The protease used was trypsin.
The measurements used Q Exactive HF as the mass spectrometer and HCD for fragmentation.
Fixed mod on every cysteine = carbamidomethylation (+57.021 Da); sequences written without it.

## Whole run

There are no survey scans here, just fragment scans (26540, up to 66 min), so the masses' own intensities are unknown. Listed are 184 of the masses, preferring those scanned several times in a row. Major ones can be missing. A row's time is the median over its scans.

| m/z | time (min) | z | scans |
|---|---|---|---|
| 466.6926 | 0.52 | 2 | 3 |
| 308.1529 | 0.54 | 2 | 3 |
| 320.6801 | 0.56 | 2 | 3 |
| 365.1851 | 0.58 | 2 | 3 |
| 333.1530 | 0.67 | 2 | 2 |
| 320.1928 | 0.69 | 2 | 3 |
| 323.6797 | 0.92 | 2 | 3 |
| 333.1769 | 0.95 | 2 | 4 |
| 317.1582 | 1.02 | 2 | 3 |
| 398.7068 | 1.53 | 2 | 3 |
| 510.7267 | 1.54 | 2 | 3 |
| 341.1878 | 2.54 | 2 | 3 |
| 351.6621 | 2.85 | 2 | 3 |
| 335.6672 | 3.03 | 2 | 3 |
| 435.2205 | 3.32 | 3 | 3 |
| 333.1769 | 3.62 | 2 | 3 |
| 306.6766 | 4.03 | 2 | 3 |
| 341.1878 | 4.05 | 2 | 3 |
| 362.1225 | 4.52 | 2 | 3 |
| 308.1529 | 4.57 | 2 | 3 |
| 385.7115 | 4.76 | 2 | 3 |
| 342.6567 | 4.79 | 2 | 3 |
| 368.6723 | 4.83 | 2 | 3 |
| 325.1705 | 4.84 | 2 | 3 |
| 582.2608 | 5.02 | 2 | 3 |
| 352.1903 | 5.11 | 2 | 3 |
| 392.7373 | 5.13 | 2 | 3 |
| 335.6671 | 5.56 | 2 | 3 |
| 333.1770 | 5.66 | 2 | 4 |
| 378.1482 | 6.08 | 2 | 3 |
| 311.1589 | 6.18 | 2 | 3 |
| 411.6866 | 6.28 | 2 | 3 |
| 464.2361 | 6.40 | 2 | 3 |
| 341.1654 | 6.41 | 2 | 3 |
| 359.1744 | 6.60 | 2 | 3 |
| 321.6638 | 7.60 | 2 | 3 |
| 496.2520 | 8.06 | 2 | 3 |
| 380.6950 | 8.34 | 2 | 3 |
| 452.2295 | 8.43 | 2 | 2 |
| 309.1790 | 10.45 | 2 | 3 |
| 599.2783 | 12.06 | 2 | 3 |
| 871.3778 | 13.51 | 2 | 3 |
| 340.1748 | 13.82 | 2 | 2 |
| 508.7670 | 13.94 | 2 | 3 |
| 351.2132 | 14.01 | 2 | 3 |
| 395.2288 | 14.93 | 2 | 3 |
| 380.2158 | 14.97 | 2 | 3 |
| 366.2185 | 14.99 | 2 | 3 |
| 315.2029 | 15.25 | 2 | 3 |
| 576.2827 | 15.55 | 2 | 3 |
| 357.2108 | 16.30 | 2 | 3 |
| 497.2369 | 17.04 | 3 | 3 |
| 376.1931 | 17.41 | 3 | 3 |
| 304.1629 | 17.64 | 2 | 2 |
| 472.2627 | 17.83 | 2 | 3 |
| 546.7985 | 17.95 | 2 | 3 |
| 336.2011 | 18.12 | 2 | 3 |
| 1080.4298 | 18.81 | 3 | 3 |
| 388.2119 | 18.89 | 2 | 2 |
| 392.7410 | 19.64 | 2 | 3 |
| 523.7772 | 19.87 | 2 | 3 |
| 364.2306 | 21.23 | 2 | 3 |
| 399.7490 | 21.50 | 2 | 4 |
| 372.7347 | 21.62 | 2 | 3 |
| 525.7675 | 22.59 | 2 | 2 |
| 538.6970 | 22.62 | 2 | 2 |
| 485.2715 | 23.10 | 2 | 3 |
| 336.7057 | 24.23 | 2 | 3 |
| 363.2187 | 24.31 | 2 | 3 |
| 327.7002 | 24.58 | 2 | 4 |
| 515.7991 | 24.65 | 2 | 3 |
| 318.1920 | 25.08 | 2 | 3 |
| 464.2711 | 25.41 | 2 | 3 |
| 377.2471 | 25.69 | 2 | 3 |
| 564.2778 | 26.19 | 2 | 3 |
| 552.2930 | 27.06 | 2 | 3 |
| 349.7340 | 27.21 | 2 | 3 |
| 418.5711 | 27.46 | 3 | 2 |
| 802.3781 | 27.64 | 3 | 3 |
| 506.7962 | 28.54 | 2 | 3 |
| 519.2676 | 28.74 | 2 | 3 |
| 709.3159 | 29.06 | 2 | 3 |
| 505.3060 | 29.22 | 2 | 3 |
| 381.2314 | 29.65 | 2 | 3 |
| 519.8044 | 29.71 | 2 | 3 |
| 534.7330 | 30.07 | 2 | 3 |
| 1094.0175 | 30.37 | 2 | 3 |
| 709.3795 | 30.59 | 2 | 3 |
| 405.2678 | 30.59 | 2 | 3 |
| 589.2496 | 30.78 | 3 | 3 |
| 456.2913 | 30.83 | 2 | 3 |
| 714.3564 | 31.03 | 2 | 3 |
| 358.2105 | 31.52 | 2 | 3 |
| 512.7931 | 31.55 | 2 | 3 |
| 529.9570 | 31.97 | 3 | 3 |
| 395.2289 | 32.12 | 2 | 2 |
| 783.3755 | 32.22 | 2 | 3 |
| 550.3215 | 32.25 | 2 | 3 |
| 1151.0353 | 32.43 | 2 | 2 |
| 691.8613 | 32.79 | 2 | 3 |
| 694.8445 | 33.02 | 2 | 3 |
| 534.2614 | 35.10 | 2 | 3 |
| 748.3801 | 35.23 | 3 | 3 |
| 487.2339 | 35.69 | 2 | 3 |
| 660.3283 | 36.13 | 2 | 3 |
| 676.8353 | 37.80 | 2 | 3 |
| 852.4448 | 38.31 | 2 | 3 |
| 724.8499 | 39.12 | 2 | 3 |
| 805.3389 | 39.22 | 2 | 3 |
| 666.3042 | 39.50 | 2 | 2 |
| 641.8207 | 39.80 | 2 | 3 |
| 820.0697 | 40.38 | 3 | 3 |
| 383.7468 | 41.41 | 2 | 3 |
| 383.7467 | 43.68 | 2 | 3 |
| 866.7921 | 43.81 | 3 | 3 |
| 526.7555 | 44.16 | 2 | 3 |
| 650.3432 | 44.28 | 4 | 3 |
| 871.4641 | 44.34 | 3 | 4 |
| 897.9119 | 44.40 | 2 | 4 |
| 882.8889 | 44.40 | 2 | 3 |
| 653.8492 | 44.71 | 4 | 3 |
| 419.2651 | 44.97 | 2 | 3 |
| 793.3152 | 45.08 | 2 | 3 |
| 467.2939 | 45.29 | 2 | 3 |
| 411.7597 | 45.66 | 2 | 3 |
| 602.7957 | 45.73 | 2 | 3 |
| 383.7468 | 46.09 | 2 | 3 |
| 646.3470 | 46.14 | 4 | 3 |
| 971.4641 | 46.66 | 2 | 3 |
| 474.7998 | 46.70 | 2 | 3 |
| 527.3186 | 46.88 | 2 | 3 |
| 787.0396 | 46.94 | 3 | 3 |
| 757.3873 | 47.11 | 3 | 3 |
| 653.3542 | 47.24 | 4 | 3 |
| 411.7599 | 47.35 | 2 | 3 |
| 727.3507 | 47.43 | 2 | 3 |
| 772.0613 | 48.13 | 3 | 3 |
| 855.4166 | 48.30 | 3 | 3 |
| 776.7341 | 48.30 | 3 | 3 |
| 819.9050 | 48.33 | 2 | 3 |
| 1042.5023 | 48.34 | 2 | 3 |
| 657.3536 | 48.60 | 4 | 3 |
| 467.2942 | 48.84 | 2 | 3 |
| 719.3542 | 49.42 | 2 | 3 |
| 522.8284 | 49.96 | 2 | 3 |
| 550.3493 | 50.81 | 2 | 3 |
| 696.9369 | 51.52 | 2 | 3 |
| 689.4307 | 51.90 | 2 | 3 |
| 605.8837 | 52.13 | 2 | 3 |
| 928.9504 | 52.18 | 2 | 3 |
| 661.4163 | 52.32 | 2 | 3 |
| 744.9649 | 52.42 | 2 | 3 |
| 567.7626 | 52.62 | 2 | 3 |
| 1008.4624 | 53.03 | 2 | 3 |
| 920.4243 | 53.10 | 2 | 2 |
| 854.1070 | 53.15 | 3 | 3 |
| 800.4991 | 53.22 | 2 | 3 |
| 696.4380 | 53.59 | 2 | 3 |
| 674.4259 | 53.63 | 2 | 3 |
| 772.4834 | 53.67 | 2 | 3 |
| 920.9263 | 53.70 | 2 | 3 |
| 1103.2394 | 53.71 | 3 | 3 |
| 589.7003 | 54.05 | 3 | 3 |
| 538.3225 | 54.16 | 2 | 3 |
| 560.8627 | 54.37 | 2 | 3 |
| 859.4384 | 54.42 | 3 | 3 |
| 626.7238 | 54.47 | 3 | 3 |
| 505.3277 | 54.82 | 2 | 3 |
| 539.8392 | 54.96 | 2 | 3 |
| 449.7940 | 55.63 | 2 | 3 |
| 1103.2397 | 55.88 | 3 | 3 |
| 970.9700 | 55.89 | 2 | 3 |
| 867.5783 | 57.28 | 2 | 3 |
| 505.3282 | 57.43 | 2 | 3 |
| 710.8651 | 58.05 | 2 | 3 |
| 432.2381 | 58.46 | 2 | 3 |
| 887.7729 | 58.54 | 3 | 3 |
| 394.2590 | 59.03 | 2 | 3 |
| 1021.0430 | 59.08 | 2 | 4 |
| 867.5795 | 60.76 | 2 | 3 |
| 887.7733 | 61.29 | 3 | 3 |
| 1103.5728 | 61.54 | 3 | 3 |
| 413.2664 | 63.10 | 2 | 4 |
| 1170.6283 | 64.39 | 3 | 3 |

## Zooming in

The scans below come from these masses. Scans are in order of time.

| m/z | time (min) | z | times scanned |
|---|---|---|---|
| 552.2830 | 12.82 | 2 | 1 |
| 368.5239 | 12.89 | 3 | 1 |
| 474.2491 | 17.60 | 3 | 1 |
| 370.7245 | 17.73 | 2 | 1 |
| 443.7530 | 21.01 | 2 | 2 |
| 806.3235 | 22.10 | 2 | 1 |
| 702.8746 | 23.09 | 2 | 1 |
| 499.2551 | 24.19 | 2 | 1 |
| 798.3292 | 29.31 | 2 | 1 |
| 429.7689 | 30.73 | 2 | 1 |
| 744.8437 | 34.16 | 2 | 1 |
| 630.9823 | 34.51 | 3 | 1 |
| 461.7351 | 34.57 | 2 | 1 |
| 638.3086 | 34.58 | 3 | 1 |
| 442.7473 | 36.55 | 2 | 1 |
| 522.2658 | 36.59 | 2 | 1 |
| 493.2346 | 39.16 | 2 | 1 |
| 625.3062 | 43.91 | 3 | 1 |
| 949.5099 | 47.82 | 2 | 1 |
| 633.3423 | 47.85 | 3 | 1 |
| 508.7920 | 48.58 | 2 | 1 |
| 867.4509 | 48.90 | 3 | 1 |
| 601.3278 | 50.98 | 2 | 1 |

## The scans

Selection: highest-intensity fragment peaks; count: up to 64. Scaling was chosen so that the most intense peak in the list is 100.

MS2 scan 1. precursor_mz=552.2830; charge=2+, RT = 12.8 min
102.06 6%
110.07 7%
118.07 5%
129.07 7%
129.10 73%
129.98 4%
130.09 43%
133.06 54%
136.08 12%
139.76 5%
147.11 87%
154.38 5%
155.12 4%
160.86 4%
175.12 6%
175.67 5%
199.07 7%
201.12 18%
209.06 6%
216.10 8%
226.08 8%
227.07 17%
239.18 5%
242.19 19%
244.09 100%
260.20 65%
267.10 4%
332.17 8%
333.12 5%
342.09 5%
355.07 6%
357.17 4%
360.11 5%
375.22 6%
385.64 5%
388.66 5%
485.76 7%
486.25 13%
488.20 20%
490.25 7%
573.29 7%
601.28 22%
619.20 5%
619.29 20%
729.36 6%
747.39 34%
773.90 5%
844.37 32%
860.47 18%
What it could be:
* DQIKEDDIK [0.99]
Interpreted peaks:
102.06 6% = immonium E
110.07 7% = none
118.07 5% = none
129.07 7% = none
129.10 73% = y_1-H2O
129.98 4% = none
130.09 43% = y_1-NH3
133.06 54% = none
136.08 12% = none
139.76 5% = none
147.11 87% = y_1
154.38 5% = none
155.12 4% = none
160.86 4% = none
175.12 6% = none
175.67 5% = none
199.07 7% = none
201.12 18% = none
209.06 6% = none
216.10 8% = a_2
226.08 8% = b_2-H2O
227.07 17% = b_2-NH3
239.18 5% = none
242.19 19% = y_2-H2O
244.09 100% = b_2
260.20 65% = y_2
267.10 4% = none
332.17 8% = none
333.12 5% = none
342.09 5% = none
355.07 6% = none
357.17 4% = b_3
360.11 5% = none
375.22 6% = y_3
385.64 5% = none
388.66 5% = none
485.76 7% = y_8-H2O++
486.25 13% = y_8-NH3++
488.20 20% = KEDD internal
490.25 7% = y_4
573.29 7% = none
601.28 22% = y_5-H2O
619.20 5% = none
619.29 20% = y_5
729.36 6% = none
747.39 34% = y_6
773.90 5% = none
844.37 32% = b_7
860.47 18% = y_7

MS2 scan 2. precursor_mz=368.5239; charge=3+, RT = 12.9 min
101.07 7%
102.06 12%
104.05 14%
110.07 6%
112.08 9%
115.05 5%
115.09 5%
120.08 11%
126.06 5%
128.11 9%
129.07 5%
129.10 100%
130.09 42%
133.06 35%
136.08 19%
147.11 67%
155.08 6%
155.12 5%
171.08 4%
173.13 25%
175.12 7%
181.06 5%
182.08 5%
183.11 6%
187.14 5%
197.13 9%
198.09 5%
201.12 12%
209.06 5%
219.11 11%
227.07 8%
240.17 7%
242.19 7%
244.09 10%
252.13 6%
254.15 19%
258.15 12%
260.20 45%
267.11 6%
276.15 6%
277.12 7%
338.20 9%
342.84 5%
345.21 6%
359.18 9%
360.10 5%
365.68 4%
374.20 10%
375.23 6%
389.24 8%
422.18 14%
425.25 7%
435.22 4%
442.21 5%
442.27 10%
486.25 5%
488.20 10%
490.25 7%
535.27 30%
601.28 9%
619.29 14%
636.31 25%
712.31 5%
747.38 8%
The same neutral mass as scan 1, in a different charge state and at about the same time. The peaks in common include that scan's b_2, y_1, y_2, y_3, y_4, y_5 and y_6.
What it could be:
* DQIKEDDIK [0.99]
Interpreted peaks:
101.07 7% = immonium Q
102.06 12% = immonium E
104.05 14% = none
110.07 6% = none
112.08 9% = none
115.05 5% = none
115.09 5% = none
120.08 11% = none
126.06 5% = none
128.11 9% = none
129.07 5% = none
129.10 100% = y_1-H2O
130.09 42% = y_1-NH3
133.06 35% = none
136.08 19% = none
147.11 67% = y_1
155.08 6% = none
155.12 5% = none
171.08 4% = none
173.13 25% = none
175.12 7% = none
181.06 5% = none
182.08 5% = none
183.11 6% = none
187.14 5% = none
197.13 9% = none
198.09 5% = none
201.12 12% = none
209.06 5% = none
219.11 11% = none
227.07 8% = b_2-NH3
240.17 7% = none
242.19 7% = y_2-H2O
244.09 10% = b_2
252.13 6% = none
254.15 19% = none
258.15 12% = none
260.20 45% = y_2
267.11 6% = none
276.15 6% = none
277.12 7% = none
338.20 9% = none
342.84 5% = none
345.21 6% = none
359.18 9% = none
360.10 5% = EDD internal
365.68 4% = y_6-NH3++
374.20 10% = y_6++
375.23 6% = y_3
389.24 8% = none
422.18 14% = none
425.25 7% = none
435.22 4% = none
442.21 5% = none
442.27 10% = none
486.25 5% = y_8-NH3++
488.20 10% = KEDD internal
490.25 7% = y_4
535.27 30% = none
601.28 9% = y_5-H2O
619.29 14% = y_5
636.31 25% = none
712.31 5% = b_6-NH3
747.38 8% = y_6

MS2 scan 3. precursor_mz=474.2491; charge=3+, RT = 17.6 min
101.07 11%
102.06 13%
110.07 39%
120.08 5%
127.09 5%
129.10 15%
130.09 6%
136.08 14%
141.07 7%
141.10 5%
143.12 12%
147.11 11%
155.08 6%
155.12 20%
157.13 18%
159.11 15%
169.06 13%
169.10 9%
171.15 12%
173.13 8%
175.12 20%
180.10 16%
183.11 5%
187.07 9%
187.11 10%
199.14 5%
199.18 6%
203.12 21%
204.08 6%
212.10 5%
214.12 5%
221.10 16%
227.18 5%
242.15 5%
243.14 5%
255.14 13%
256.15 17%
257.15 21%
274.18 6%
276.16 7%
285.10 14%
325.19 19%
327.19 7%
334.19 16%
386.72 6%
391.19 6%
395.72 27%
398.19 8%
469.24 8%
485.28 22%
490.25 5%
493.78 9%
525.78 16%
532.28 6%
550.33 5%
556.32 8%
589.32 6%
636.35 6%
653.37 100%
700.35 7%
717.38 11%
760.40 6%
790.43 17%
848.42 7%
What it could be:
* EGAIIM[Oxidation]HPAPVNR [0.99]
Interpreted peaks:
101.07 11% = none
102.06 13% = a_1
110.07 39% = immonium H
120.08 5% = none
127.09 5% = none
129.10 15% = none
130.09 6% = none
136.08 14% = none
141.07 7% = none
141.10 5% = none
143.12 12% = none
147.11 11% = none
155.08 6% = none
155.12 20% = none
157.13 18% = none
159.11 15% = none
169.06 13% = b_2-H2O
169.10 9% = none
171.15 12% = none
173.13 8% = none
175.12 20% = y_1
180.10 16% = none
183.11 5% = none
187.07 9% = b_2
187.11 10% = none
199.14 5% = none
199.18 6% = none
203.12 21% = none
204.08 6% = none
212.10 5% = none
214.12 5% = none
221.10 16% = none
227.18 5% = none
242.15 5% = GAI internal
243.14 5% = y_4++
255.14 13% = none
256.15 17% = none
257.15 21% = none
274.18 6% = none
276.16 7% = none
285.10 14% = none
325.19 19% = none
327.19 7% = y_6++
334.19 16% = none
386.72 6% = none
391.19 6% = none
395.72 27% = y_7++
398.19 8% = IM[Oxidation]H internal
469.24 8% = y_8++
485.28 22% = y_4
490.25 5% = none
493.78 9% = y_9-CH4SO++
525.78 16% = y_9++
532.28 6% = none
550.33 5% = none
556.32 8% = y_5
589.32 6% = none
636.35 6% = y_6-NH3
653.37 100% = y_6
700.35 7% = none
717.38 11% = none
760.40 6% = none
790.43 17% = y_7
848.42 7% = none

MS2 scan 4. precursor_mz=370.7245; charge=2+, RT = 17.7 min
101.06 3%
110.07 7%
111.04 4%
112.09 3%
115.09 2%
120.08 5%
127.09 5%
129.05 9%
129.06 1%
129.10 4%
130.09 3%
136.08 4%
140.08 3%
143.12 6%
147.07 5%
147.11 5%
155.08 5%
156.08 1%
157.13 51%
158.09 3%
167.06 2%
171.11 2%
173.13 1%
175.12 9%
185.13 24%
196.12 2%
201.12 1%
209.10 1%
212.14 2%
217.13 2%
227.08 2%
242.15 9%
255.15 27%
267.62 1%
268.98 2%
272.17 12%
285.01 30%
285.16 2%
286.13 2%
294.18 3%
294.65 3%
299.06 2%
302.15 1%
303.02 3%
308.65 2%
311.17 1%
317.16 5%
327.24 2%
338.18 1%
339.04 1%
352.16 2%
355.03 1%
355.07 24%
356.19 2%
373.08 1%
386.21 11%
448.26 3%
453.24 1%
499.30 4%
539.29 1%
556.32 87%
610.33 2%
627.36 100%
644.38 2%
What it could be:
* IAGINPR [0.99]
Interpreted peaks:
101.06 3% = none
110.07 7% = none
111.04 4% = none
112.09 3% = immonium R-NH3
115.09 2% = none
120.08 5% = none
127.09 5% = none
129.05 9% = none
129.06 1% = AG internal
129.10 4% = none
130.09 3% = none
136.08 4% = none
140.08 3% = none
143.12 6% = GI-CO internal
147.07 5% = none
147.11 5% = none
155.08 5% = none
156.08 1% = none
157.13 51% = a_2
158.09 3% = y_1-NH3
167.06 2% = none
171.11 2% = GI internal
173.13 1% = none
175.12 9% = y_1
185.13 24% = b_2
196.12 2% = none
201.12 1% = none
209.10 1% = none
212.14 2% = none
217.13 2% = none
227.08 2% = none
242.15 9% = b_3
255.15 27% = y_2-NH3
267.62 1% = none
268.98 2% = none
272.17 12% = y_2
285.01 30% = none
285.16 2% = GIN internal
286.13 2% = none
294.18 3% = none
294.65 3% = none
299.06 2% = none
302.15 1% = none
303.02 3% = none
308.65 2% = none
311.17 1% = none
317.16 5% = none
327.24 2% = none
338.18 1% = none
339.04 1% = none
352.16 2% = none
355.03 1% = none
355.07 24% = none
356.19 2% = AGIN internal
373.08 1% = none
386.21 11% = y_3
448.26 3% = none
453.24 1% = none
499.30 4% = y_4
539.29 1% = y_5-NH3
556.32 87% = y_5
610.33 2% = y_6-NH3
627.36 100% = y_6
644.38 2% = none

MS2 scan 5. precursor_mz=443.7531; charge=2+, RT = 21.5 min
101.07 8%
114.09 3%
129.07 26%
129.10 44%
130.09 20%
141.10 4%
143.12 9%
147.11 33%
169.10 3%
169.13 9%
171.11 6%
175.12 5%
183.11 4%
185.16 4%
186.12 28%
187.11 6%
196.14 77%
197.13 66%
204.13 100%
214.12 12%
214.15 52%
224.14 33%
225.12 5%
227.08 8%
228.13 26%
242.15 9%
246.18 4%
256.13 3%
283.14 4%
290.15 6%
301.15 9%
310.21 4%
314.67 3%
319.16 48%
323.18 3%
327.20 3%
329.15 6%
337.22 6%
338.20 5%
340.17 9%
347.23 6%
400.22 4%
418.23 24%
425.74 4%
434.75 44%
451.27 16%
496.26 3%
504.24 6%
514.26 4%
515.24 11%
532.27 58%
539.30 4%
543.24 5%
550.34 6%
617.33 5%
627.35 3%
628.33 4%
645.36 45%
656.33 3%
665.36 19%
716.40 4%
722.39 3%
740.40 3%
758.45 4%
What it could be:
* QIINVDGK [0.99]
Interpreted peaks:
101.07 8% = a_1
114.09 3% = none
129.07 26% = none
129.10 44% = y_1-H2O
130.09 20% = y_1-NH3
141.10 4% = none
143.12 9% = none
147.11 33% = y_1
169.10 3% = none
169.13 9% = none
171.11 6% = none
175.12 5% = none
183.11 4% = none
185.16 4% = none
186.12 28% = y_2-H2O
187.11 6% = y_2-NH3
196.14 77% = none
197.13 66% = none
204.13 100% = y_2
214.12 12% = NV internal
214.15 52% = a_2
224.14 33% = b_2-H2O
225.12 5% = b_2-NH3
227.08 8% = none
228.13 26% = IN internal
242.15 9% = b_2
246.18 4% = none
256.13 3% = none
283.14 4% = none
290.15 6% = none
301.15 9% = y_3-H2O
310.21 4% = none
314.67 3% = y_6-NH3++
319.16 48% = y_3
323.18 3% = y_6++
327.20 3% = INV internal
329.15 6% = NVD internal
337.22 6% = b_3-H2O
338.20 5% = b_3-NH3
340.17 9% = none
347.23 6% = none
400.22 4% = y_4-H2O
418.23 24% = y_4
425.74 4% = none
434.75 44% = prec-H2O++
451.27 16% = b_4-H2O
496.26 3% = none
504.24 6% = none
514.26 4% = y_5-H2O
515.24 11% = y_5-NH3
532.27 58% = y_5
539.30 4% = none
543.24 5% = none
550.34 6% = b_5-H2O
617.33 5% = none
627.35 3% = y_6-H2O
628.33 4% = y_6-NH3
645.36 45% = y_6
656.33 3% = none
665.36 19% = b_6-H2O
716.40 4% = none
722.39 3% = b_7-H2O
740.40 3% = b_7
758.45 4% = y_7

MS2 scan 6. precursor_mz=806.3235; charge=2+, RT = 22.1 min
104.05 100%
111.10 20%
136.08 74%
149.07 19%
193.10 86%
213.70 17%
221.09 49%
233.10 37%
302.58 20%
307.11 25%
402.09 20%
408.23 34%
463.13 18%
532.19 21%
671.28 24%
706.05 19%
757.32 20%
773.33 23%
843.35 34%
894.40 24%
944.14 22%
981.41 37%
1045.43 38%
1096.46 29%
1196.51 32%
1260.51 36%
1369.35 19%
What it could be:
* GYMTNSDATYDAM[Oxidation]R [0.85]
Interpreted peaks:
104.05 100% = immonium M
111.10 20% = none
136.08 74% = immonium Y
149.07 19% = none
193.10 86% = a_2
213.70 17% = none
221.09 49% = b_2
233.10 37% = MT internal
302.58 20% = none
307.11 25% = none
402.09 20% = none
408.23 34% = none
463.13 18% = none
532.19 21% = none
671.28 24% = y_5
706.05 19% = none
757.32 20% = none
773.33 23% = none
843.35 34% = y_7
894.40 24% = none
944.14 22% = none
981.41 37% = none
1045.43 38% = y_9
1096.46 29% = none
1196.51 32% = y_11-CH4SO
1260.51 36% = y_11
1369.35 19% = none

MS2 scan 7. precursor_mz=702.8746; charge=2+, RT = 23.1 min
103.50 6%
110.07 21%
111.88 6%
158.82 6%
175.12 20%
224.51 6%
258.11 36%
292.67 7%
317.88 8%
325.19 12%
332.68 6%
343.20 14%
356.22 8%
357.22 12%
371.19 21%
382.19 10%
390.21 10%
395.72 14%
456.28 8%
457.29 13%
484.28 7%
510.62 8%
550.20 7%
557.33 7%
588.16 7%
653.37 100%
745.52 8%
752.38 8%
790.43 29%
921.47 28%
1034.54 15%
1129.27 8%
Relative to scan 3, the neutral mass is about 15.99 Da lighter. Recurring here: scan 3's y_1, y_6, y_7 and y_7++.
What it could be:
* EGAIIMHPAPVNR [0.99]
Interpreted peaks:
103.50 6% = none
110.07 21% = immonium H
111.88 6% = none
158.82 6% = none
175.12 20% = y_1
224.51 6% = none
258.11 36% = b_3
292.67 7% = none
317.88 8% = none
325.19 12% = none
332.68 6% = none
343.20 14% = a_4
356.22 8% = none
357.22 12% = none
371.19 21% = b_4
382.19 10% = IMH internal
390.21 10% = none
395.72 14% = y_7++
456.28 8% = a_5
457.29 13% = none
484.28 7% = b_5
510.62 8% = none
550.20 7% = none
557.33 7% = none
588.16 7% = none
653.37 100% = y_6
745.52 8% = none
752.38 8% = b_7
790.43 29% = y_7
921.47 28% = y_8
1034.54 15% = y_9
1129.27 8% = none

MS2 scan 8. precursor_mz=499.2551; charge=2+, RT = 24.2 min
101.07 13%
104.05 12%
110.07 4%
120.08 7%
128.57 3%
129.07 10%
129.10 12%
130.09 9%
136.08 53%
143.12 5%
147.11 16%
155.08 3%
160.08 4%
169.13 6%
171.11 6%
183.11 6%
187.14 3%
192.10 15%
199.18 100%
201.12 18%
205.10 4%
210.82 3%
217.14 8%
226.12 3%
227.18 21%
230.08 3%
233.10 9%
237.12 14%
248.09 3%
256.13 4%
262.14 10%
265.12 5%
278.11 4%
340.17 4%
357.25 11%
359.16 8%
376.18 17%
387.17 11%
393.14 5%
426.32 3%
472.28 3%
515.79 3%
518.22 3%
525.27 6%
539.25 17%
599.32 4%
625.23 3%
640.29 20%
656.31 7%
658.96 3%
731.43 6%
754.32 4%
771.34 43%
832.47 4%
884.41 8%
What it could be:
* LIMTYNDK [0.99]
Interpreted peaks:
101.07 13% = none
104.05 12% = immonium M
110.07 4% = none
120.08 7% = none
128.57 3% = none
129.07 10% = none
129.10 12% = y_1-H2O
130.09 9% = y_1-NH3
136.08 53% = immonium Y
143.12 5% = none
147.11 16% = y_1
155.08 3% = none
160.08 4% = none
169.13 6% = none
171.11 6% = none
183.11 6% = none
187.14 3% = none
192.10 15% = none
199.18 100% = a_2
201.12 18% = none
205.10 4% = MT-CO internal
210.82 3% = none
217.14 8% = none
226.12 3% = none
227.18 21% = b_2
230.08 3% = ND internal
233.10 9% = MT internal
237.12 14% = TY-CO internal
248.09 3% = none
256.13 4% = none
262.14 10% = y_2
265.12 5% = TY internal
278.11 4% = YN internal
340.17 4% = none
357.25 11% = none
359.16 8% = y_3-NH3
376.18 17% = y_3
387.17 11% = none
393.14 5% = YND internal
426.32 3% = none
472.28 3% = none
515.79 3% = none
518.22 3% = none
525.27 6% = none
539.25 17% = y_4
599.32 4% = none
625.23 3% = none
640.29 20% = y_5
656.31 7% = none
658.96 3% = none
731.43 6% = none
754.32 4% = none
771.34 43% = y_6
832.47 4% = none
884.41 8% = y_7

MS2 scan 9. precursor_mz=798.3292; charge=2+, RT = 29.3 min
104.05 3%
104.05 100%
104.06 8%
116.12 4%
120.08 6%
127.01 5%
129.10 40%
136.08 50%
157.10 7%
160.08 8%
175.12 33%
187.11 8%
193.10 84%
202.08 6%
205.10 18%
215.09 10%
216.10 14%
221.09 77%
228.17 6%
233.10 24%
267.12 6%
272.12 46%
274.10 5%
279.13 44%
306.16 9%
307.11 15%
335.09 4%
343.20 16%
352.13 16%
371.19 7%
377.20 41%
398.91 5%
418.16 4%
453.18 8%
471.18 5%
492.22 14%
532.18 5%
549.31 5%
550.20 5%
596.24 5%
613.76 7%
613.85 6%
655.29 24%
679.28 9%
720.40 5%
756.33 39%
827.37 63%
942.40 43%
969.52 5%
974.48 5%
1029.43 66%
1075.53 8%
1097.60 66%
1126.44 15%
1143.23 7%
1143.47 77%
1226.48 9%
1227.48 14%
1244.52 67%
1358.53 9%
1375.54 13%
Relative to scan 6, this peptide measures about 15.99 Da lighter. Recurring here: scan 6's b_2. Shifted by that mass: scan 6's y_5 to 655.29, y_7 to 827.37, y_9 to 1029.43, y_11 to 1244.52.
What it could be:
* GYMTNSDATYDAMR [0.99]
Interpreted peaks:
104.05 3% = none
104.05 100% = immonium M
104.06 8% = none
116.12 4% = none
120.08 6% = none
127.01 5% = none
129.10 40% = none
136.08 50% = immonium Y
157.10 7% = none
160.08 8% = none
175.12 33% = y_1
187.11 8% = none
193.10 84% = a_2
202.08 6% = NS internal
205.10 18% = MT-CO internal
215.09 10% = MT-H2O internal
216.10 14% = TN internal
221.09 77% = b_2
228.17 6% = none
233.10 24% = MT internal
267.12 6% = none
272.12 46% = none
274.10 5% = SDA internal
279.13 44% = none
306.16 9% = y_2
307.11 15% = none
335.09 4% = none
343.20 16% = none
352.13 16% = b_3
371.19 7% = none
377.20 41% = y_3
398.91 5% = none
418.16 4% = TNSD internal
453.18 8% = b_4
471.18 5% = none
492.22 14% = y_4
532.18 5% = none
549.31 5% = none
550.20 5% = b_5-NH3
596.24 5% = none
613.76 7% = y_11-H2O++
613.85 6% = none
655.29 24% = y_5
679.28 9% = y_12-H2O++
720.40 5% = none
756.33 39% = y_6
827.37 63% = y_7
942.40 43% = y_8
969.52 5% = none
974.48 5% = none
1029.43 66% = y_9
1075.53 8% = none
1097.60 66% = none
1126.44 15% = none
1143.23 7% = none
1143.47 77% = y_10
1226.48 9% = none
1227.48 14% = none
1244.52 67% = y_11
1358.53 9% = y_12-NH3
1375.54 13% = none

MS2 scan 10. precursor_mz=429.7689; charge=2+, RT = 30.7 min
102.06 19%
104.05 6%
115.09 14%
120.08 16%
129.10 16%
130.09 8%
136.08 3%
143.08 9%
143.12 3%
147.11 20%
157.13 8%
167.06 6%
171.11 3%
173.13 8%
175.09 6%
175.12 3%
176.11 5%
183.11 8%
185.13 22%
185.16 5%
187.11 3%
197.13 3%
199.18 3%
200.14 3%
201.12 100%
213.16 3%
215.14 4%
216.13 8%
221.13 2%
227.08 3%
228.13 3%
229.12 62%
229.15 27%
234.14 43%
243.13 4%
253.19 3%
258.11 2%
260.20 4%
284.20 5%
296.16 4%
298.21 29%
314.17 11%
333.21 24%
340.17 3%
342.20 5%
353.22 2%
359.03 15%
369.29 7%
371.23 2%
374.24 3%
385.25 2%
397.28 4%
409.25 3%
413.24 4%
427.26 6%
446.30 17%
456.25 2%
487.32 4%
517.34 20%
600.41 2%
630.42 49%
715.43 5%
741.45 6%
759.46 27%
What it could be:
* VELALVSK [0.99]
Interpreted peaks:
102.06 19% = immonium E
104.05 6% = none
115.09 14% = none
120.08 16% = none
129.10 16% = y_1-H2O
130.09 8% = y_1-NH3
136.08 3% = none
143.08 9% = none
143.12 3% = none
147.11 20% = y_1
157.13 8% = LA-CO internal
167.06 6% = none
171.11 3% = none
173.13 8% = none
175.09 6% = none
175.12 3% = none
176.11 5% = none
183.11 8% = none
185.13 22% = LA internal
185.16 5% = LV-CO internal
187.11 3% = VS internal
197.13 3% = none
199.18 3% = none
200.14 3% = none
201.12 100% = a_2
213.16 3% = LV internal
215.14 4% = y_4-NH3++
216.13 8% = y_2-H2O
221.13 2% = none
227.08 3% = none
228.13 3% = none
229.12 62% = b_2
229.15 27% = none
234.14 43% = y_2
243.13 4% = EL internal
253.19 3% = none
258.11 2% = none
260.20 4% = none
284.20 5% = ALV internal
296.16 4% = ELA-H2O internal
298.21 29% = LAL internal
314.17 11% = ELA internal
333.21 24% = y_3
340.17 3% = none
342.20 5% = b_3
353.22 2% = none
359.03 15% = none
369.29 7% = none
371.23 2% = y_7-H2O++
374.24 3% = none
385.25 2% = a_4
397.28 4% = LALV internal
409.25 3% = none
413.24 4% = b_4
427.26 6% = ELAL internal
446.30 17% = y_4
456.25 2% = none
487.32 4% = none
517.34 20% = y_5
600.41 2% = none
630.42 49% = y_6
715.43 5% = none
741.45 6% = y_7-H2O
759.46 27% = y_7

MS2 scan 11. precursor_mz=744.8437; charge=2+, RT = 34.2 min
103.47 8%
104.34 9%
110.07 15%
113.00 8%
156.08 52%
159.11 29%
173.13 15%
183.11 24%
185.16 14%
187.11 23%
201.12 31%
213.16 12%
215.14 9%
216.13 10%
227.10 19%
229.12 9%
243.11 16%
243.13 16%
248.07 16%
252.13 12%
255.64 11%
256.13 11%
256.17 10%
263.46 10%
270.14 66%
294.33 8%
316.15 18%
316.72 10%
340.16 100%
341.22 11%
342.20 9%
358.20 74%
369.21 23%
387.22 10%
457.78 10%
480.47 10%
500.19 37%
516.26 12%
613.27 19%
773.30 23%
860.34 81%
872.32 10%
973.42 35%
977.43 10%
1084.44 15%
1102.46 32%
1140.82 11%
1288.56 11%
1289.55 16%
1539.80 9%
What it could be:
* LSSVEISCICPSH [0.99]
Interpreted peaks:
103.47 8% = none
104.34 9% = none
110.07 15% = immonium H
113.00 8% = none
156.08 52% = y_1
159.11 29% = SV-CO internal
173.13 15% = a_2
183.11 24% = b_2-H2O
185.16 14% = none
187.11 23% = SV internal
201.12 31% = b_2
213.16 12% = none
215.14 9% = EI-CO internal
216.13 10% = none
227.10 19% = none
229.12 9% = VE internal
243.11 16% = y_2
243.13 16% = EI internal
248.07 16% = SC internal
252.13 12% = none
255.64 11% = none
256.13 11% = none
256.17 10% = none
263.46 10% = none
270.14 66% = b_3-H2O
294.33 8% = none
316.15 18% = SVE internal
316.72 10% = none
340.16 100% = y_3
341.22 11% = none
342.20 9% = VEI internal
358.20 74% = none
369.21 23% = b_4-H2O
387.22 10% = b_4
457.78 10% = none
480.47 10% = none
500.19 37% = y_4
516.26 12% = b_5
613.27 19% = y_5
773.30 23% = y_6
860.34 81% = y_7
872.32 10% = none
973.42 35% = y_8
977.43 10% = none
1084.44 15% = y_9-H2O
1102.46 32% = y_9
1140.82 11% = none
1288.56 11% = y_11
1289.55 16% = y_11 isotope
1539.80 9% = none

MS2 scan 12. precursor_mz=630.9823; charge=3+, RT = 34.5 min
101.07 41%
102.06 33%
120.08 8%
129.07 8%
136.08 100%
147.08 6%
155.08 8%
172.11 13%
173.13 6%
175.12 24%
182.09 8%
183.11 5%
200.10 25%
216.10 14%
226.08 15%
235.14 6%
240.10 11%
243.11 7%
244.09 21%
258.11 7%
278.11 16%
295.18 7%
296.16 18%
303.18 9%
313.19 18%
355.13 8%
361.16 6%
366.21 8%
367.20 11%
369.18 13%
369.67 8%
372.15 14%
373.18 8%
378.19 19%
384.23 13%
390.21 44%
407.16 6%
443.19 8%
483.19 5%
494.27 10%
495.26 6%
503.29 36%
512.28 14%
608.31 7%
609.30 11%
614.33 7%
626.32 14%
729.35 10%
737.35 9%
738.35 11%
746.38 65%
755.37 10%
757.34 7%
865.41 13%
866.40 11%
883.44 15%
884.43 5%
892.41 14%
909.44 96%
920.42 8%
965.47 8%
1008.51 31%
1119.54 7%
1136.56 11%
What it could be:
* QALAQNEQVYNELSQR [0.99]
Interpreted peaks:
101.07 41% = a_1
102.06 33% = immonium E
120.08 8% = none
129.07 8% = none
136.08 100% = immonium Y
147.08 6% = none
155.08 8% = none
172.11 13% = a_2
173.13 6% = none
175.12 24% = y_1
182.09 8% = b_2-H2O
183.11 5% = none
200.10 25% = b_2
216.10 14% = SQ internal
226.08 15% = NE-H2O internal
235.14 6% = none
240.10 11% = EQ-H2O internal
243.11 7% = QN internal
244.09 21% = NE internal
258.11 7% = EQ internal
278.11 16% = YN internal
295.18 7% = b_3-H2O
296.16 18% = b_3-NH3
303.18 9% = y_2
313.19 18% = b_3
355.13 8% = none
361.16 6% = none
366.21 8% = b_4-H2O
367.20 11% = b_4-NH3
369.18 13% = none
369.67 8% = none
372.15 14% = QNE internal
373.18 8% = y_3-NH3
378.19 19% = none
384.23 13% = b_4
390.21 44% = y_3
407.16 6% = YNE internal
443.19 8% = AQNE internal
483.19 5% = none
494.27 10% = b_5-H2O
495.26 6% = b_5-NH3
503.29 36% = y_4
512.28 14% = b_5
608.31 7% = none
609.30 11% = b_6-NH3
614.33 7% = y_5-H2O
626.32 14% = b_6
729.35 10% = y_6-NH3
737.35 9% = b_7-H2O
738.35 11% = b_7-NH3
746.38 65% = y_6
755.37 10% = b_7
757.34 7% = none
865.41 13% = b_8-H2O
866.40 11% = b_8-NH3
883.44 15% = b_8
884.43 5% = none
892.41 14% = y_7-NH3
909.44 96% = y_7
920.42 8% = none
965.47 8% = b_9-NH3
1008.51 31% = y_8
1119.54 7% = y_9-NH3
1136.56 11% = y_9

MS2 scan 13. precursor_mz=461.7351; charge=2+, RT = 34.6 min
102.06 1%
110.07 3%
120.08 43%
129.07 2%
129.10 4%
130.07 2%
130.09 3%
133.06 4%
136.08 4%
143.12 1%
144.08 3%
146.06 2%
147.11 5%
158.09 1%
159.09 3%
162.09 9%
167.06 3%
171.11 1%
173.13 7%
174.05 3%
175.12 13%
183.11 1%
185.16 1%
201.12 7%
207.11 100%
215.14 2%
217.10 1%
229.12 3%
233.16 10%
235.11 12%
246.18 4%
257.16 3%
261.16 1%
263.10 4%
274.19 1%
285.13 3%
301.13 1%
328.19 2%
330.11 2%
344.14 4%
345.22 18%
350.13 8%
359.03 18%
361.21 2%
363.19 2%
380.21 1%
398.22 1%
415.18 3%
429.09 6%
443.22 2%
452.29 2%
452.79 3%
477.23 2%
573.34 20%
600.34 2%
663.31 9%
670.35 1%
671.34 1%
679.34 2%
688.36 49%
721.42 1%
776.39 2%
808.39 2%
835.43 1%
What it could be:
* SFDLDAVR [0.99]
Interpreted peaks:
102.06 1% = none
110.07 3% = none
120.08 43% = immonium F
129.07 2% = none
129.10 4% = none
130.07 2% = none
130.09 3% = none
133.06 4% = none
136.08 4% = none
143.12 1% = AV-CO internal
144.08 3% = none
146.06 2% = none
147.11 5% = none
158.09 1% = y_1-NH3
159.09 3% = none
162.09 9% = none
167.06 3% = none
171.11 1% = AV internal
173.13 7% = none
174.05 3% = none
175.12 13% = y_1
183.11 1% = none
185.16 1% = none
201.12 7% = DL-CO internal
207.11 100% = a_2
215.14 2% = none
217.10 1% = b_2-H2O
229.12 3% = DL internal
233.16 10% = none
235.11 12% = b_2
246.18 4% = none
257.16 3% = y_2-NH3
261.16 1% = none
263.10 4% = FD internal
274.19 1% = y_2
285.13 3% = none
301.13 1% = none
328.19 2% = none
330.11 2% = none
344.14 4% = DLD internal
345.22 18% = y_3
350.13 8% = b_3
359.03 18% = none
361.21 2% = none
363.19 2% = none
380.21 1% = none
398.22 1% = none
415.18 3% = DLDA internal
429.09 6% = none
443.22 2% = y_4-NH3
452.29 2% = none
452.79 3% = none
477.23 2% = none
573.34 20% = y_5
600.34 2% = none
663.31 9% = none
670.35 1% = y_6-H2O
671.34 1% = y_6-NH3
679.34 2% = none
688.36 49% = y_6
721.42 1% = none
776.39 2% = none
808.39 2% = none
835.43 1% = y_7

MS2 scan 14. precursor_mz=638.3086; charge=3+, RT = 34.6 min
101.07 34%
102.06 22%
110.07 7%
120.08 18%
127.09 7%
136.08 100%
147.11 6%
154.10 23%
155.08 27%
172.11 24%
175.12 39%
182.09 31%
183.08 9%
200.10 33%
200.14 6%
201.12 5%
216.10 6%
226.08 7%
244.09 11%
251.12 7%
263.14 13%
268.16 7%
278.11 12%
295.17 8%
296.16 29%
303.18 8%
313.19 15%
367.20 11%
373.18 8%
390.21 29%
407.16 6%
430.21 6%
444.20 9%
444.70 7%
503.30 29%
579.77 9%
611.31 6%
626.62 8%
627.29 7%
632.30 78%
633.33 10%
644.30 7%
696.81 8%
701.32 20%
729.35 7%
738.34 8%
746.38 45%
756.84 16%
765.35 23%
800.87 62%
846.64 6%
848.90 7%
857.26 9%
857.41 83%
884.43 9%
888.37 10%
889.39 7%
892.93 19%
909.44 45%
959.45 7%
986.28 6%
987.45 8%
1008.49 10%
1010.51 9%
Relative to scan 12, the neutral mass is about 21.98 Da heavier. The peaks in common include that scan's b_2, b_3, y_1, y_2, y_3, y_4, y_6 and y_7.
What it could be:
* QALAQNEQVYNELSQR with a sodium ion in place of a proton (+21.982 Da); the site is not settled [0.90]
Interpreted peaks:
101.07 34% = a_1
102.06 22% = immonium E
110.07 7% = none
120.08 18% = none
127.09 7% = none
136.08 100% = immonium Y
147.11 6% = none
154.10 23% = none
155.08 27% = none
172.11 24% = a_2
175.12 39% = y_1
182.09 31% = b_2-H2O
183.08 9% = b_2-NH3
200.10 33% = b_2
200.14 6% = none
201.12 5% = LS internal
216.10 6% = SQ internal
226.08 7% = NE-H2O internal
244.09 11% = NE internal
251.12 7% = none
263.14 13% = VY internal
268.16 7% = none
278.11 12% = YN internal
295.17 8% = b_3-H2O
296.16 29% = b_3-NH3
303.18 8% = y_2
313.19 15% = b_3
367.20 11% = b_4-NH3
373.18 8% = y_3-NH3
390.21 29% = y_3
407.16 6% = YNE internal
430.21 6% = none
444.20 9% = none
444.70 7% = none
503.30 29% = y_4
579.77 9% = none
611.31 6% = none
626.62 8% = none
627.29 7% = none
632.30 78% = prec-H2O+++
633.33 10% = none
644.30 7% = y_10++
696.81 8% = none
701.32 20% = y_11++
729.35 7% = y_6-NH3
738.34 8% = none
746.38 45% = y_6
756.84 16% = y_12-NH3++
765.35 23% = y_12++
800.87 62% = y_13++
846.64 6% = none
848.90 7% = y_14-NH3++
857.26 9% = none
857.41 83% = y_14++
884.43 9% = none
888.37 10% = b_8-NH3
889.39 7% = none
892.93 19% = y_15++
909.44 45% = y_7
959.45 7% = none
986.28 6% = none
987.45 8% = b_9-NH3
1008.49 10% = none
1010.51 9% = none

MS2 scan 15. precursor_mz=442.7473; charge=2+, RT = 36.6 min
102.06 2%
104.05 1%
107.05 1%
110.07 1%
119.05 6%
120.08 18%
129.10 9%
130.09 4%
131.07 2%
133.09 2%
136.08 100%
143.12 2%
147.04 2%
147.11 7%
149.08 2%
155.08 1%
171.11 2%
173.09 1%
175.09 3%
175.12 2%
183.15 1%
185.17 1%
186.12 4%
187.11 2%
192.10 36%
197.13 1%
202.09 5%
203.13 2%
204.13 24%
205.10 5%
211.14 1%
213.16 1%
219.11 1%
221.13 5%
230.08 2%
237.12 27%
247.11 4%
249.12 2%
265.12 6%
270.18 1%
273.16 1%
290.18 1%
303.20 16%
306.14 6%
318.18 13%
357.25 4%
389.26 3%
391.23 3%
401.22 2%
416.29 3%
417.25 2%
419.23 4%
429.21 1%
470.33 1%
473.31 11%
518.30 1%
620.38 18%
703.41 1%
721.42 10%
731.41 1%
What it could be:
* YTFGLVGK [0.99]
Interpreted peaks:
102.06 2% = none
104.05 1% = none
107.05 1% = none
110.07 1% = none
119.05 6% = none
120.08 18% = immonium F
129.10 9% = y_1-H2O
130.09 4% = y_1-NH3
131.07 2% = none
133.09 2% = none
136.08 100% = immonium Y
143.12 2% = GL-CO internal
147.04 2% = none
147.11 7% = y_1
149.08 2% = none
155.08 1% = none
171.11 2% = GL internal
173.09 1% = none
175.09 3% = none
175.12 2% = none
183.15 1% = none
185.17 1% = LV-CO internal
186.12 4% = y_2-H2O
187.11 2% = y_2-NH3
192.10 36% = none
197.13 1% = none
202.09 5% = none
203.13 2% = none
204.13 24% = y_2
205.10 5% = FG internal
211.14 1% = none
213.16 1% = LV internal
219.11 1% = none
221.13 5% = TF-CO internal
230.08 2% = none
237.12 27% = a_2
247.11 4% = b_2-H2O
249.12 2% = TF internal
265.12 6% = b_2
270.18 1% = GLV internal
273.16 1% = none
290.18 1% = none
303.20 16% = y_3
306.14 6% = TFG internal
318.18 13% = FGL internal
357.25 4% = none
389.26 3% = none
391.23 3% = none
401.22 2% = none
416.29 3% = y_4
417.25 2% = FGLV internal
419.23 4% = TFGL internal
429.21 1% = none
470.33 1% = none
473.31 11% = y_5
518.30 1% = none
620.38 18% = y_6
703.41 1% = y_7-H2O
721.42 10% = y_7
731.41 1% = none

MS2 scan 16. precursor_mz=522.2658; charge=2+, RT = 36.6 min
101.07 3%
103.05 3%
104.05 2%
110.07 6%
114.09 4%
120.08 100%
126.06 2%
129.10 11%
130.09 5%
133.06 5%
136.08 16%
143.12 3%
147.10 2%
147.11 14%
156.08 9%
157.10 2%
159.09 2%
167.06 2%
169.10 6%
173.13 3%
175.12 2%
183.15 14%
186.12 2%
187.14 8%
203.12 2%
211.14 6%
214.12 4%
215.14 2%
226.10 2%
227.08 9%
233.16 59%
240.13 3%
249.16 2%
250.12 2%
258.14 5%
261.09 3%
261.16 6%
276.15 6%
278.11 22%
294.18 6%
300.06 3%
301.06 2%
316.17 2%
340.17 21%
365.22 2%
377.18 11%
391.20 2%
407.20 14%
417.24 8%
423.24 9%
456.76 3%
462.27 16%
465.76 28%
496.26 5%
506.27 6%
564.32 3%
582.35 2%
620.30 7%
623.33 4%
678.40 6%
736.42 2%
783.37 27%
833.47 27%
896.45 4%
What it could be:
* FIYNVMEK [0.99]
Interpreted peaks:
101.07 3% = none
103.05 3% = none
104.05 2% = immonium M
110.07 6% = none
114.09 4% = none
120.08 100% = immonium F
126.06 2% = none
129.10 11% = y_1-H2O
130.09 5% = y_1-NH3
133.06 5% = none
136.08 16% = immonium Y
143.12 3% = none
147.10 2% = none
147.11 14% = y_1
156.08 9% = none
157.10 2% = none
159.09 2% = none
167.06 2% = none
169.10 6% = none
173.13 3% = none
175.12 2% = none
183.15 14% = none
186.12 2% = NV-CO internal
187.14 8% = none
203.12 2% = none
211.14 6% = none
214.12 4% = NV internal
215.14 2% = none
226.10 2% = none
227.08 9% = none
233.16 59% = a_2
240.13 3% = none
249.16 2% = none
250.12 2% = YN-CO internal
258.14 5% = y_2-H2O
261.09 3% = ME internal
261.16 6% = b_2
276.15 6% = y_2
278.11 22% = YN internal
294.18 6% = none
300.06 3% = none
301.06 2% = none
316.17 2% = none
340.17 21% = none
365.22 2% = none
377.18 11% = YNV internal
391.20 2% = IYN internal
407.20 14% = y_3
417.24 8% = none
423.24 9% = none
456.76 3% = none
462.27 16% = none
465.76 28% = none
496.26 5% = none
506.27 6% = y_4
564.32 3% = none
582.35 2% = none
620.30 7% = y_5
623.33 4% = none
678.40 6% = none
736.42 2% = none
783.37 27% = y_6
833.47 27% = none
896.45 4% = y_7

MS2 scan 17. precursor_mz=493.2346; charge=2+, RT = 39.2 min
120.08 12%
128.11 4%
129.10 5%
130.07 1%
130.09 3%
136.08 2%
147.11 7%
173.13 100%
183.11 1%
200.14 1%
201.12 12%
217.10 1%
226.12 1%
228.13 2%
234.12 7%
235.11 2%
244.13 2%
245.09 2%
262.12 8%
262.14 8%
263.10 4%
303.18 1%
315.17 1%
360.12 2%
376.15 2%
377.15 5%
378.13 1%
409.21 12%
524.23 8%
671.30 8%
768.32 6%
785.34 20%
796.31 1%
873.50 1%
What it could be:
* SLNFDFDK [0.99]
Interpreted peaks:
120.08 12% = immonium F
128.11 4% = none
129.10 5% = y_1-H2O
130.07 1% = none
130.09 3% = y_1-NH3
136.08 2% = none
147.11 7% = y_1
173.13 100% = a_2
183.11 1% = b_2-H2O
200.14 1% = LN-CO internal
201.12 12% = b_2
217.10 1% = none
226.12 1% = none
228.13 2% = LN internal
234.12 7% = NF-CO internal
235.11 2% = FD-CO internal
244.13 2% = y_2-H2O
245.09 2% = none
262.12 8% = NF internal
262.14 8% = y_2
263.10 4% = FD internal
303.18 1% = none
315.17 1% = b_3
360.12 2% = none
376.15 2% = none
377.15 5% = NFD internal
378.13 1% = none
409.21 12% = y_3
524.23 8% = y_4
671.30 8% = y_5
768.32 6% = y_6-NH3
785.34 20% = y_6
796.31 1% = none
873.50 1% = none

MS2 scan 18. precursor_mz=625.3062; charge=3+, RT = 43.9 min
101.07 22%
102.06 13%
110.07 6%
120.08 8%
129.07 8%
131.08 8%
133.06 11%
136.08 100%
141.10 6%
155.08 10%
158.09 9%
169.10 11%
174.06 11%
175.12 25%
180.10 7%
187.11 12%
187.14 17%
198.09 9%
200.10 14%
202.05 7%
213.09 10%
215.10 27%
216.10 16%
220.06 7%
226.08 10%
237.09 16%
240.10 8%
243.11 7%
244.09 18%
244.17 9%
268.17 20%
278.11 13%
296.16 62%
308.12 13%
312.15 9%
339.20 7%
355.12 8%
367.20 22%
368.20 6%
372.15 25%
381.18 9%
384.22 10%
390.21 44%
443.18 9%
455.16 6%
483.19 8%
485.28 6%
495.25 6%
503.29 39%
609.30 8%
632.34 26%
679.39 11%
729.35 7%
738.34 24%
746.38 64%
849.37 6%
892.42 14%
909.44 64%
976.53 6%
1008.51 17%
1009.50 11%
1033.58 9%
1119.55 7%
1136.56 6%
Compared with scan 12, the neutral mass is about 17.03 Da lighter. Recurring here: that scan's y_1, y_3, y_4, y_6, y_7, y_8 and y_9. Moved by the same mass: that scan's b_3 to 296.16, b_4 to 367.20, b_5 to 495.25, b_6 to 609.30, b_7 to 738.34.
What it could be:
* [Gln->pyro-Glu]-QALAQNEQVYNELSQR [0.99]
Interpreted peaks:
101.07 22% = immonium Q
102.06 13% = immonium E
110.07 6% = none
120.08 8% = none
129.07 8% = none
131.08 8% = none
133.06 11% = none
136.08 100% = immonium Y
141.10 6% = none
155.08 10% = a_2
158.09 9% = y_1-NH3
169.10 11% = none
174.06 11% = none
175.12 25% = y_1
180.10 7% = none
187.11 12% = none
187.14 17% = none
198.09 9% = SQ-H2O internal
200.10 14% = AQ internal
202.05 7% = none
213.09 10% = none
215.10 27% = none
216.10 16% = SQ internal
220.06 7% = none
226.08 10% = NE-H2O internal
237.09 16% = none
240.10 8% = none
243.11 7% = QN internal
244.09 18% = NE internal
244.17 9% = none
268.17 20% = a_3
278.11 13% = YN internal
296.16 62% = b_3
308.12 13% = none
312.15 9% = none
339.20 7% = a_4
355.12 8% = none
367.20 22% = b_4
368.20 6% = none
372.15 25% = QNE internal
381.18 9% = none
384.22 10% = ALAQ internal
390.21 44% = y_3
443.18 9% = none
455.16 6% = none
483.19 8% = none
485.28 6% = y_4-H2O
495.25 6% = b_5
503.29 39% = y_4
609.30 8% = b_6
632.34 26% = y_5
679.39 11% = none
729.35 7% = y_6-NH3
738.34 24% = b_7
746.38 64% = y_6
849.37 6% = b_8-NH3
892.42 14% = y_7-NH3
909.44 64% = y_7
976.53 6% = none
1008.51 17% = y_8
1009.50 11% = none
1033.58 9% = none
1119.55 7% = y_9-NH3
1136.56 6% = y_9

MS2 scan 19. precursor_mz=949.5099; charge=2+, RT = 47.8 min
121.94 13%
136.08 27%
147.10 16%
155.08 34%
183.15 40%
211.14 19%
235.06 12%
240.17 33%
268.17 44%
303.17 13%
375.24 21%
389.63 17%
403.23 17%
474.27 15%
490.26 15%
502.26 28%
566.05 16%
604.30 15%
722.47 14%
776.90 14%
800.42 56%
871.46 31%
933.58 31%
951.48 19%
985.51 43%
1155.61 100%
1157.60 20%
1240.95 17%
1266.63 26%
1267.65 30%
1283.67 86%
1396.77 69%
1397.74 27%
What it could be:
* AYGPIIQGLNAPVNDLSR [0.99]
Interpreted peaks:
121.94 13% = none
136.08 27% = immonium Y
147.10 16% = none
155.08 34% = GP internal
183.15 40% = PI-CO internal
211.14 19% = PI internal
235.06 12% = none
240.17 33% = none
268.17 44% = GPI internal
303.17 13% = none
375.24 21% = y_3
389.63 17% = none
403.23 17% = none
474.27 15% = a_5
490.26 15% = y_4
502.26 28% = b_5
566.05 16% = none
604.30 15% = y_5
722.47 14% = none
776.90 14% = none
800.42 56% = b_8
871.46 31% = y_8
933.58 31% = none
951.48 19% = none
985.51 43% = y_9
1155.61 100% = y_11
1157.60 20% = none
1240.95 17% = none
1266.63 26% = y_12-NH3
1267.65 30% = y_12-NH3 isotope
1283.67 86% = y_12
1396.77 69% = y_13
1397.74 27% = none

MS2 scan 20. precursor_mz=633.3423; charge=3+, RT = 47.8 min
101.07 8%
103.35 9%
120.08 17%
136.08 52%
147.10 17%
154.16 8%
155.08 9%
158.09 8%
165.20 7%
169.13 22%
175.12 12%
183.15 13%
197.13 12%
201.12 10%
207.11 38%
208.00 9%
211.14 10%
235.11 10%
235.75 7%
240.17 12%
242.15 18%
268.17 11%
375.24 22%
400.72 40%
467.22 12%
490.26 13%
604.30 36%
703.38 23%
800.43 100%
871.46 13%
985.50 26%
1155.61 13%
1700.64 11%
The same neutral mass as scan 19, in a different charge state and at about the same time. Shared peaks include that scan's b_8, y_3, y_4, y_5, y_8, y_9 and y_11.
What it could be:
* AYGPIIQGLNAPVNDLSR [0.99]
Interpreted peaks:
101.07 8% = immonium Q
103.35 9% = none
120.08 17% = none
136.08 52% = immonium Y
147.10 17% = none
154.16 8% = none
155.08 9% = GP internal
158.09 8% = y_1-NH3
165.20 7% = none
169.13 22% = PV-CO internal
175.12 12% = y_1
183.15 13% = PI-CO internal
197.13 12% = PV internal
201.12 10% = LS internal
207.11 38% = a_2
208.00 9% = none
211.14 10% = PI internal
235.11 10% = b_2
235.75 7% = none
240.17 12% = none
242.15 18% = IQ internal
268.17 11% = GPI internal
375.24 22% = y_3
400.72 40% = y_7++
467.22 12% = none
490.26 13% = y_4
604.30 36% = y_5
703.38 23% = y_6
800.43 100% = b_8
871.46 13% = y_8
985.50 26% = y_9
1155.61 13% = y_11
1700.64 11% = none

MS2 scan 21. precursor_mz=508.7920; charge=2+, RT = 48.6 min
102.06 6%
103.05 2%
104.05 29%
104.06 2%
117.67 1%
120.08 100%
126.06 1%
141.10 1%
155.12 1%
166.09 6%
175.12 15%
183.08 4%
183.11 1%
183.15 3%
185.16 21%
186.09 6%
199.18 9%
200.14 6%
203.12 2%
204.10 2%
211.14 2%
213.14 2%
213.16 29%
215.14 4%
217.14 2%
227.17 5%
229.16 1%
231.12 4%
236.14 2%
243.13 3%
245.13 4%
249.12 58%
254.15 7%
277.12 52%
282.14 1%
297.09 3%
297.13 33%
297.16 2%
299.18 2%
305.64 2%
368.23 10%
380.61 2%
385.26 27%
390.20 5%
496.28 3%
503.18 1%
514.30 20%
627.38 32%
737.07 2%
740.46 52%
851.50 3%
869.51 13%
What it could be:
* FELLEPLR [0.99]
Interpreted peaks:
102.06 6% = immonium E
103.05 2% = none
104.05 29% = none
104.06 2% = none
117.67 1% = none
120.08 100% = immonium F
126.06 1% = none
141.10 1% = none
155.12 1% = none
166.09 6% = none
175.12 15% = y_1
183.08 4% = none
183.11 1% = none
183.15 3% = PL-CO internal
185.16 21% = none
186.09 6% = none
199.18 9% = LL-CO internal
200.14 6% = none
203.12 2% = none
204.10 2% = none
211.14 2% = PL internal
213.14 2% = none
213.16 29% = none
215.14 4% = EL-CO internal
217.14 2% = none
227.17 5% = LL internal
229.16 1% = none
231.12 4% = none
236.14 2% = none
243.13 3% = EL internal
245.13 4% = none
249.12 58% = a_2
254.15 7% = none
277.12 52% = b_2
282.14 1% = none
297.09 3% = none
297.13 33% = none
297.16 2% = none
299.18 2% = none
305.64 2% = none
368.23 10% = y_3-NH3
380.61 2% = none
385.26 27% = y_3
390.20 5% = b_3
496.28 3% = y_4-H2O
503.18 1% = none
514.30 20% = y_4
627.38 32% = y_5
737.07 2% = none
740.46 52% = y_6
851.50 3% = y_7-H2O
869.51 13% = y_7

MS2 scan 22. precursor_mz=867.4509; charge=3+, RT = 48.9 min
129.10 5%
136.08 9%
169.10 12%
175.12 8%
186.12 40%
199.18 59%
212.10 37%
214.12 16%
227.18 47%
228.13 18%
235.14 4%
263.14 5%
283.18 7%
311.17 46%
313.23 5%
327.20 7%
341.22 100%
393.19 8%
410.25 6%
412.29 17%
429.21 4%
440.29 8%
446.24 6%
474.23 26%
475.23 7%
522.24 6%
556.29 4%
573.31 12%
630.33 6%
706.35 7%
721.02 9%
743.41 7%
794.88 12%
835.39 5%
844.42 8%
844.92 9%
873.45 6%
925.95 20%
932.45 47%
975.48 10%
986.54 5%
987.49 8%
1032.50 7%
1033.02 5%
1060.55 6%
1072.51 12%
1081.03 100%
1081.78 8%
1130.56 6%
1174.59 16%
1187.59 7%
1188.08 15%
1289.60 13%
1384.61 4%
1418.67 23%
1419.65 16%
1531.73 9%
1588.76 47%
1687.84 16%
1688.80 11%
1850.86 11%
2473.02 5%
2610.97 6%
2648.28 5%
What it could be:
* ILNVPNVYVGIEDNKPEAIESMR [0.99]
Interpreted peaks:
129.10 5% = none
136.08 9% = immonium Y
169.10 12% = none
175.12 8% = y_1
186.12 40% = NV-CO internal
199.18 59% = a_2
212.10 37% = PN internal
214.12 16% = NV internal
227.18 47% = b_2
228.13 18% = LN internal
235.14 4% = VY-CO internal
263.14 5% = VY internal
283.18 7% = none
311.17 46% = NVP internal
313.23 5% = a_3
327.20 7% = LNV internal
341.22 100% = b_3
393.19 8% = y_3
410.25 6% = none
412.29 17% = a_4
429.21 4% = none
440.29 8% = b_4
446.24 6% = none
474.23 26% = PNVY internal
475.23 7% = none
522.24 6% = y_4
556.29 4% = none
573.31 12% = PNVYV internal
630.33 6% = none
706.35 7% = y_6
721.02 9% = none
743.41 7% = none
794.88 12% = y_14++
835.39 5% = y_7
844.42 8% = y_15++
844.92 9% = y_15++ isotope
873.45 6% = none
925.95 20% = y_16++
932.45 47% = y_8
975.48 10% = y_17++
986.54 5% = none
987.49 8% = none
1032.50 7% = y_18++
1033.02 5% = none
1060.55 6% = y_9
1072.51 12% = y_19-NH3++
1081.03 100% = y_19++
1081.78 8% = none
1130.56 6% = y_20++
1174.59 16% = y_10
1187.59 7% = y_21++
1188.08 15% = y_21++ isotope
1289.60 13% = y_11
1384.61 4% = none
1418.67 23% = y_12
1419.65 16% = none
1531.73 9% = y_13
1588.76 47% = y_14
1687.84 16% = y_15
1688.80 11% = none
1850.86 11% = none
2473.02 5% = none
2610.97 6% = none
2648.28 5% = none

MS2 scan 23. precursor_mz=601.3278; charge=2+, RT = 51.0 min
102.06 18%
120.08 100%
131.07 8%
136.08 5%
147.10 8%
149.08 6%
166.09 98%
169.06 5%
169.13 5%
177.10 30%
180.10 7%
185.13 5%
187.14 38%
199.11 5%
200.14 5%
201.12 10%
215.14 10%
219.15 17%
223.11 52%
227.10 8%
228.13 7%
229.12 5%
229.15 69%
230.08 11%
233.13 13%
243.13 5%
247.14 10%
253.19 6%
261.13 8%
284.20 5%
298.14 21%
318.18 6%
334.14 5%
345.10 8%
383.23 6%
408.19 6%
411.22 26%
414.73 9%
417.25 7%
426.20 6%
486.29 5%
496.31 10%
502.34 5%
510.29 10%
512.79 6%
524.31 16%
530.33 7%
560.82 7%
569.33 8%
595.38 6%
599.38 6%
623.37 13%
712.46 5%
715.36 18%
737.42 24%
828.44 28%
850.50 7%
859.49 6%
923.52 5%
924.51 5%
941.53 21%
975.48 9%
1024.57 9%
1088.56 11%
What it could be:
* LPEALVNIEGF [0.99]
Interpreted peaks:
102.06 18% = immonium E
120.08 100% = immonium F
131.07 8% = none
136.08 5% = none
147.10 8% = none
149.08 6% = none
166.09 98% = y_1
169.06 5% = none
169.13 5% = none
177.10 30% = none
180.10 7% = none
185.13 5% = none
187.14 38% = none
199.11 5% = none
200.14 5% = none
201.12 10% = none
215.14 10% = none
219.15 17% = none
223.11 52% = y_2
227.10 8% = none
228.13 7% = none
229.12 5% = none
229.15 69% = none
230.08 11% = none
233.13 13% = none
243.13 5% = none
247.14 10% = none
253.19 6% = none
261.13 8% = none
284.20 5% = ALV internal
298.14 21% = PEA internal
318.18 6% = none
334.14 5% = y_3-H2O
345.10 8% = none
383.23 6% = a_4
408.19 6% = none
411.22 26% = b_4
414.73 9% = none
417.25 7% = none
426.20 6% = none
486.29 5% = none
496.31 10% = a_5
502.34 5% = none
510.29 10% = PEALV internal
512.79 6% = none
524.31 16% = b_5
530.33 7% = none
560.82 7% = none
569.33 8% = none
595.38 6% = a_6
599.38 6% = none
623.37 13% = b_6
712.46 5% = none
715.36 18% = none
737.42 24% = b_7
828.44 28% = none
850.50 7% = b_8
859.49 6% = none
923.52 5% = none
924.51 5% = none
941.53 21% = none
975.48 9% = none
1024.57 9% = none
1088.56 11% = y_10

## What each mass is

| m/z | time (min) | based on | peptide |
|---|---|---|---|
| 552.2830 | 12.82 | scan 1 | DQIKEDDIK |
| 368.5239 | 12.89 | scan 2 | DQIKEDDIK |
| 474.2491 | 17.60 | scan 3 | EGAIIM[Oxidation]HPAPVNR |
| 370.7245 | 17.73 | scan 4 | IAGINPR |
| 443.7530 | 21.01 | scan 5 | QIINVDGK |
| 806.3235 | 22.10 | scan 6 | GYMTNSDATYDAM[Oxidation]R |
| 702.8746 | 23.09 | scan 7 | EGAIIMHPAPVNR |
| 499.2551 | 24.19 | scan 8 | LIMTYNDK |
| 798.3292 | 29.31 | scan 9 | GYMTNSDATYDAMR |
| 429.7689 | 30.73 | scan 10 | VELALVSK |
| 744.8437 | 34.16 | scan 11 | LSSVEISCICPSH |
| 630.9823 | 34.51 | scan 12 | QALAQNEQVYNELSQR |
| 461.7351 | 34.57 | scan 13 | SFDLDAVR |
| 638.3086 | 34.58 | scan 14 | QALAQNEQVYNELSQR with a sodium ion in place of a proton (+21.982 Da) (unlocalised) |
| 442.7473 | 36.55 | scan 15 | YTFGLVGK |
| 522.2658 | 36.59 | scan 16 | FIYNVMEK |
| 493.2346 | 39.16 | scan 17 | SLNFDFDK |
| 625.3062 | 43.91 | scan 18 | [Gln->pyro-Glu]-QALAQNEQVYNELSQR |
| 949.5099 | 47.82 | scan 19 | AYGPIIQGLNAPVNDLSR |
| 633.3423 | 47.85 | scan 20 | AYGPIIQGLNAPVNDLSR |
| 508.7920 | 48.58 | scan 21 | FELLEPLR |
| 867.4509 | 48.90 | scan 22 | ILNVPNVYVGIEDNKPEAIESMR |
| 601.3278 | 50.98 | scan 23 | LPEALVNIEGF |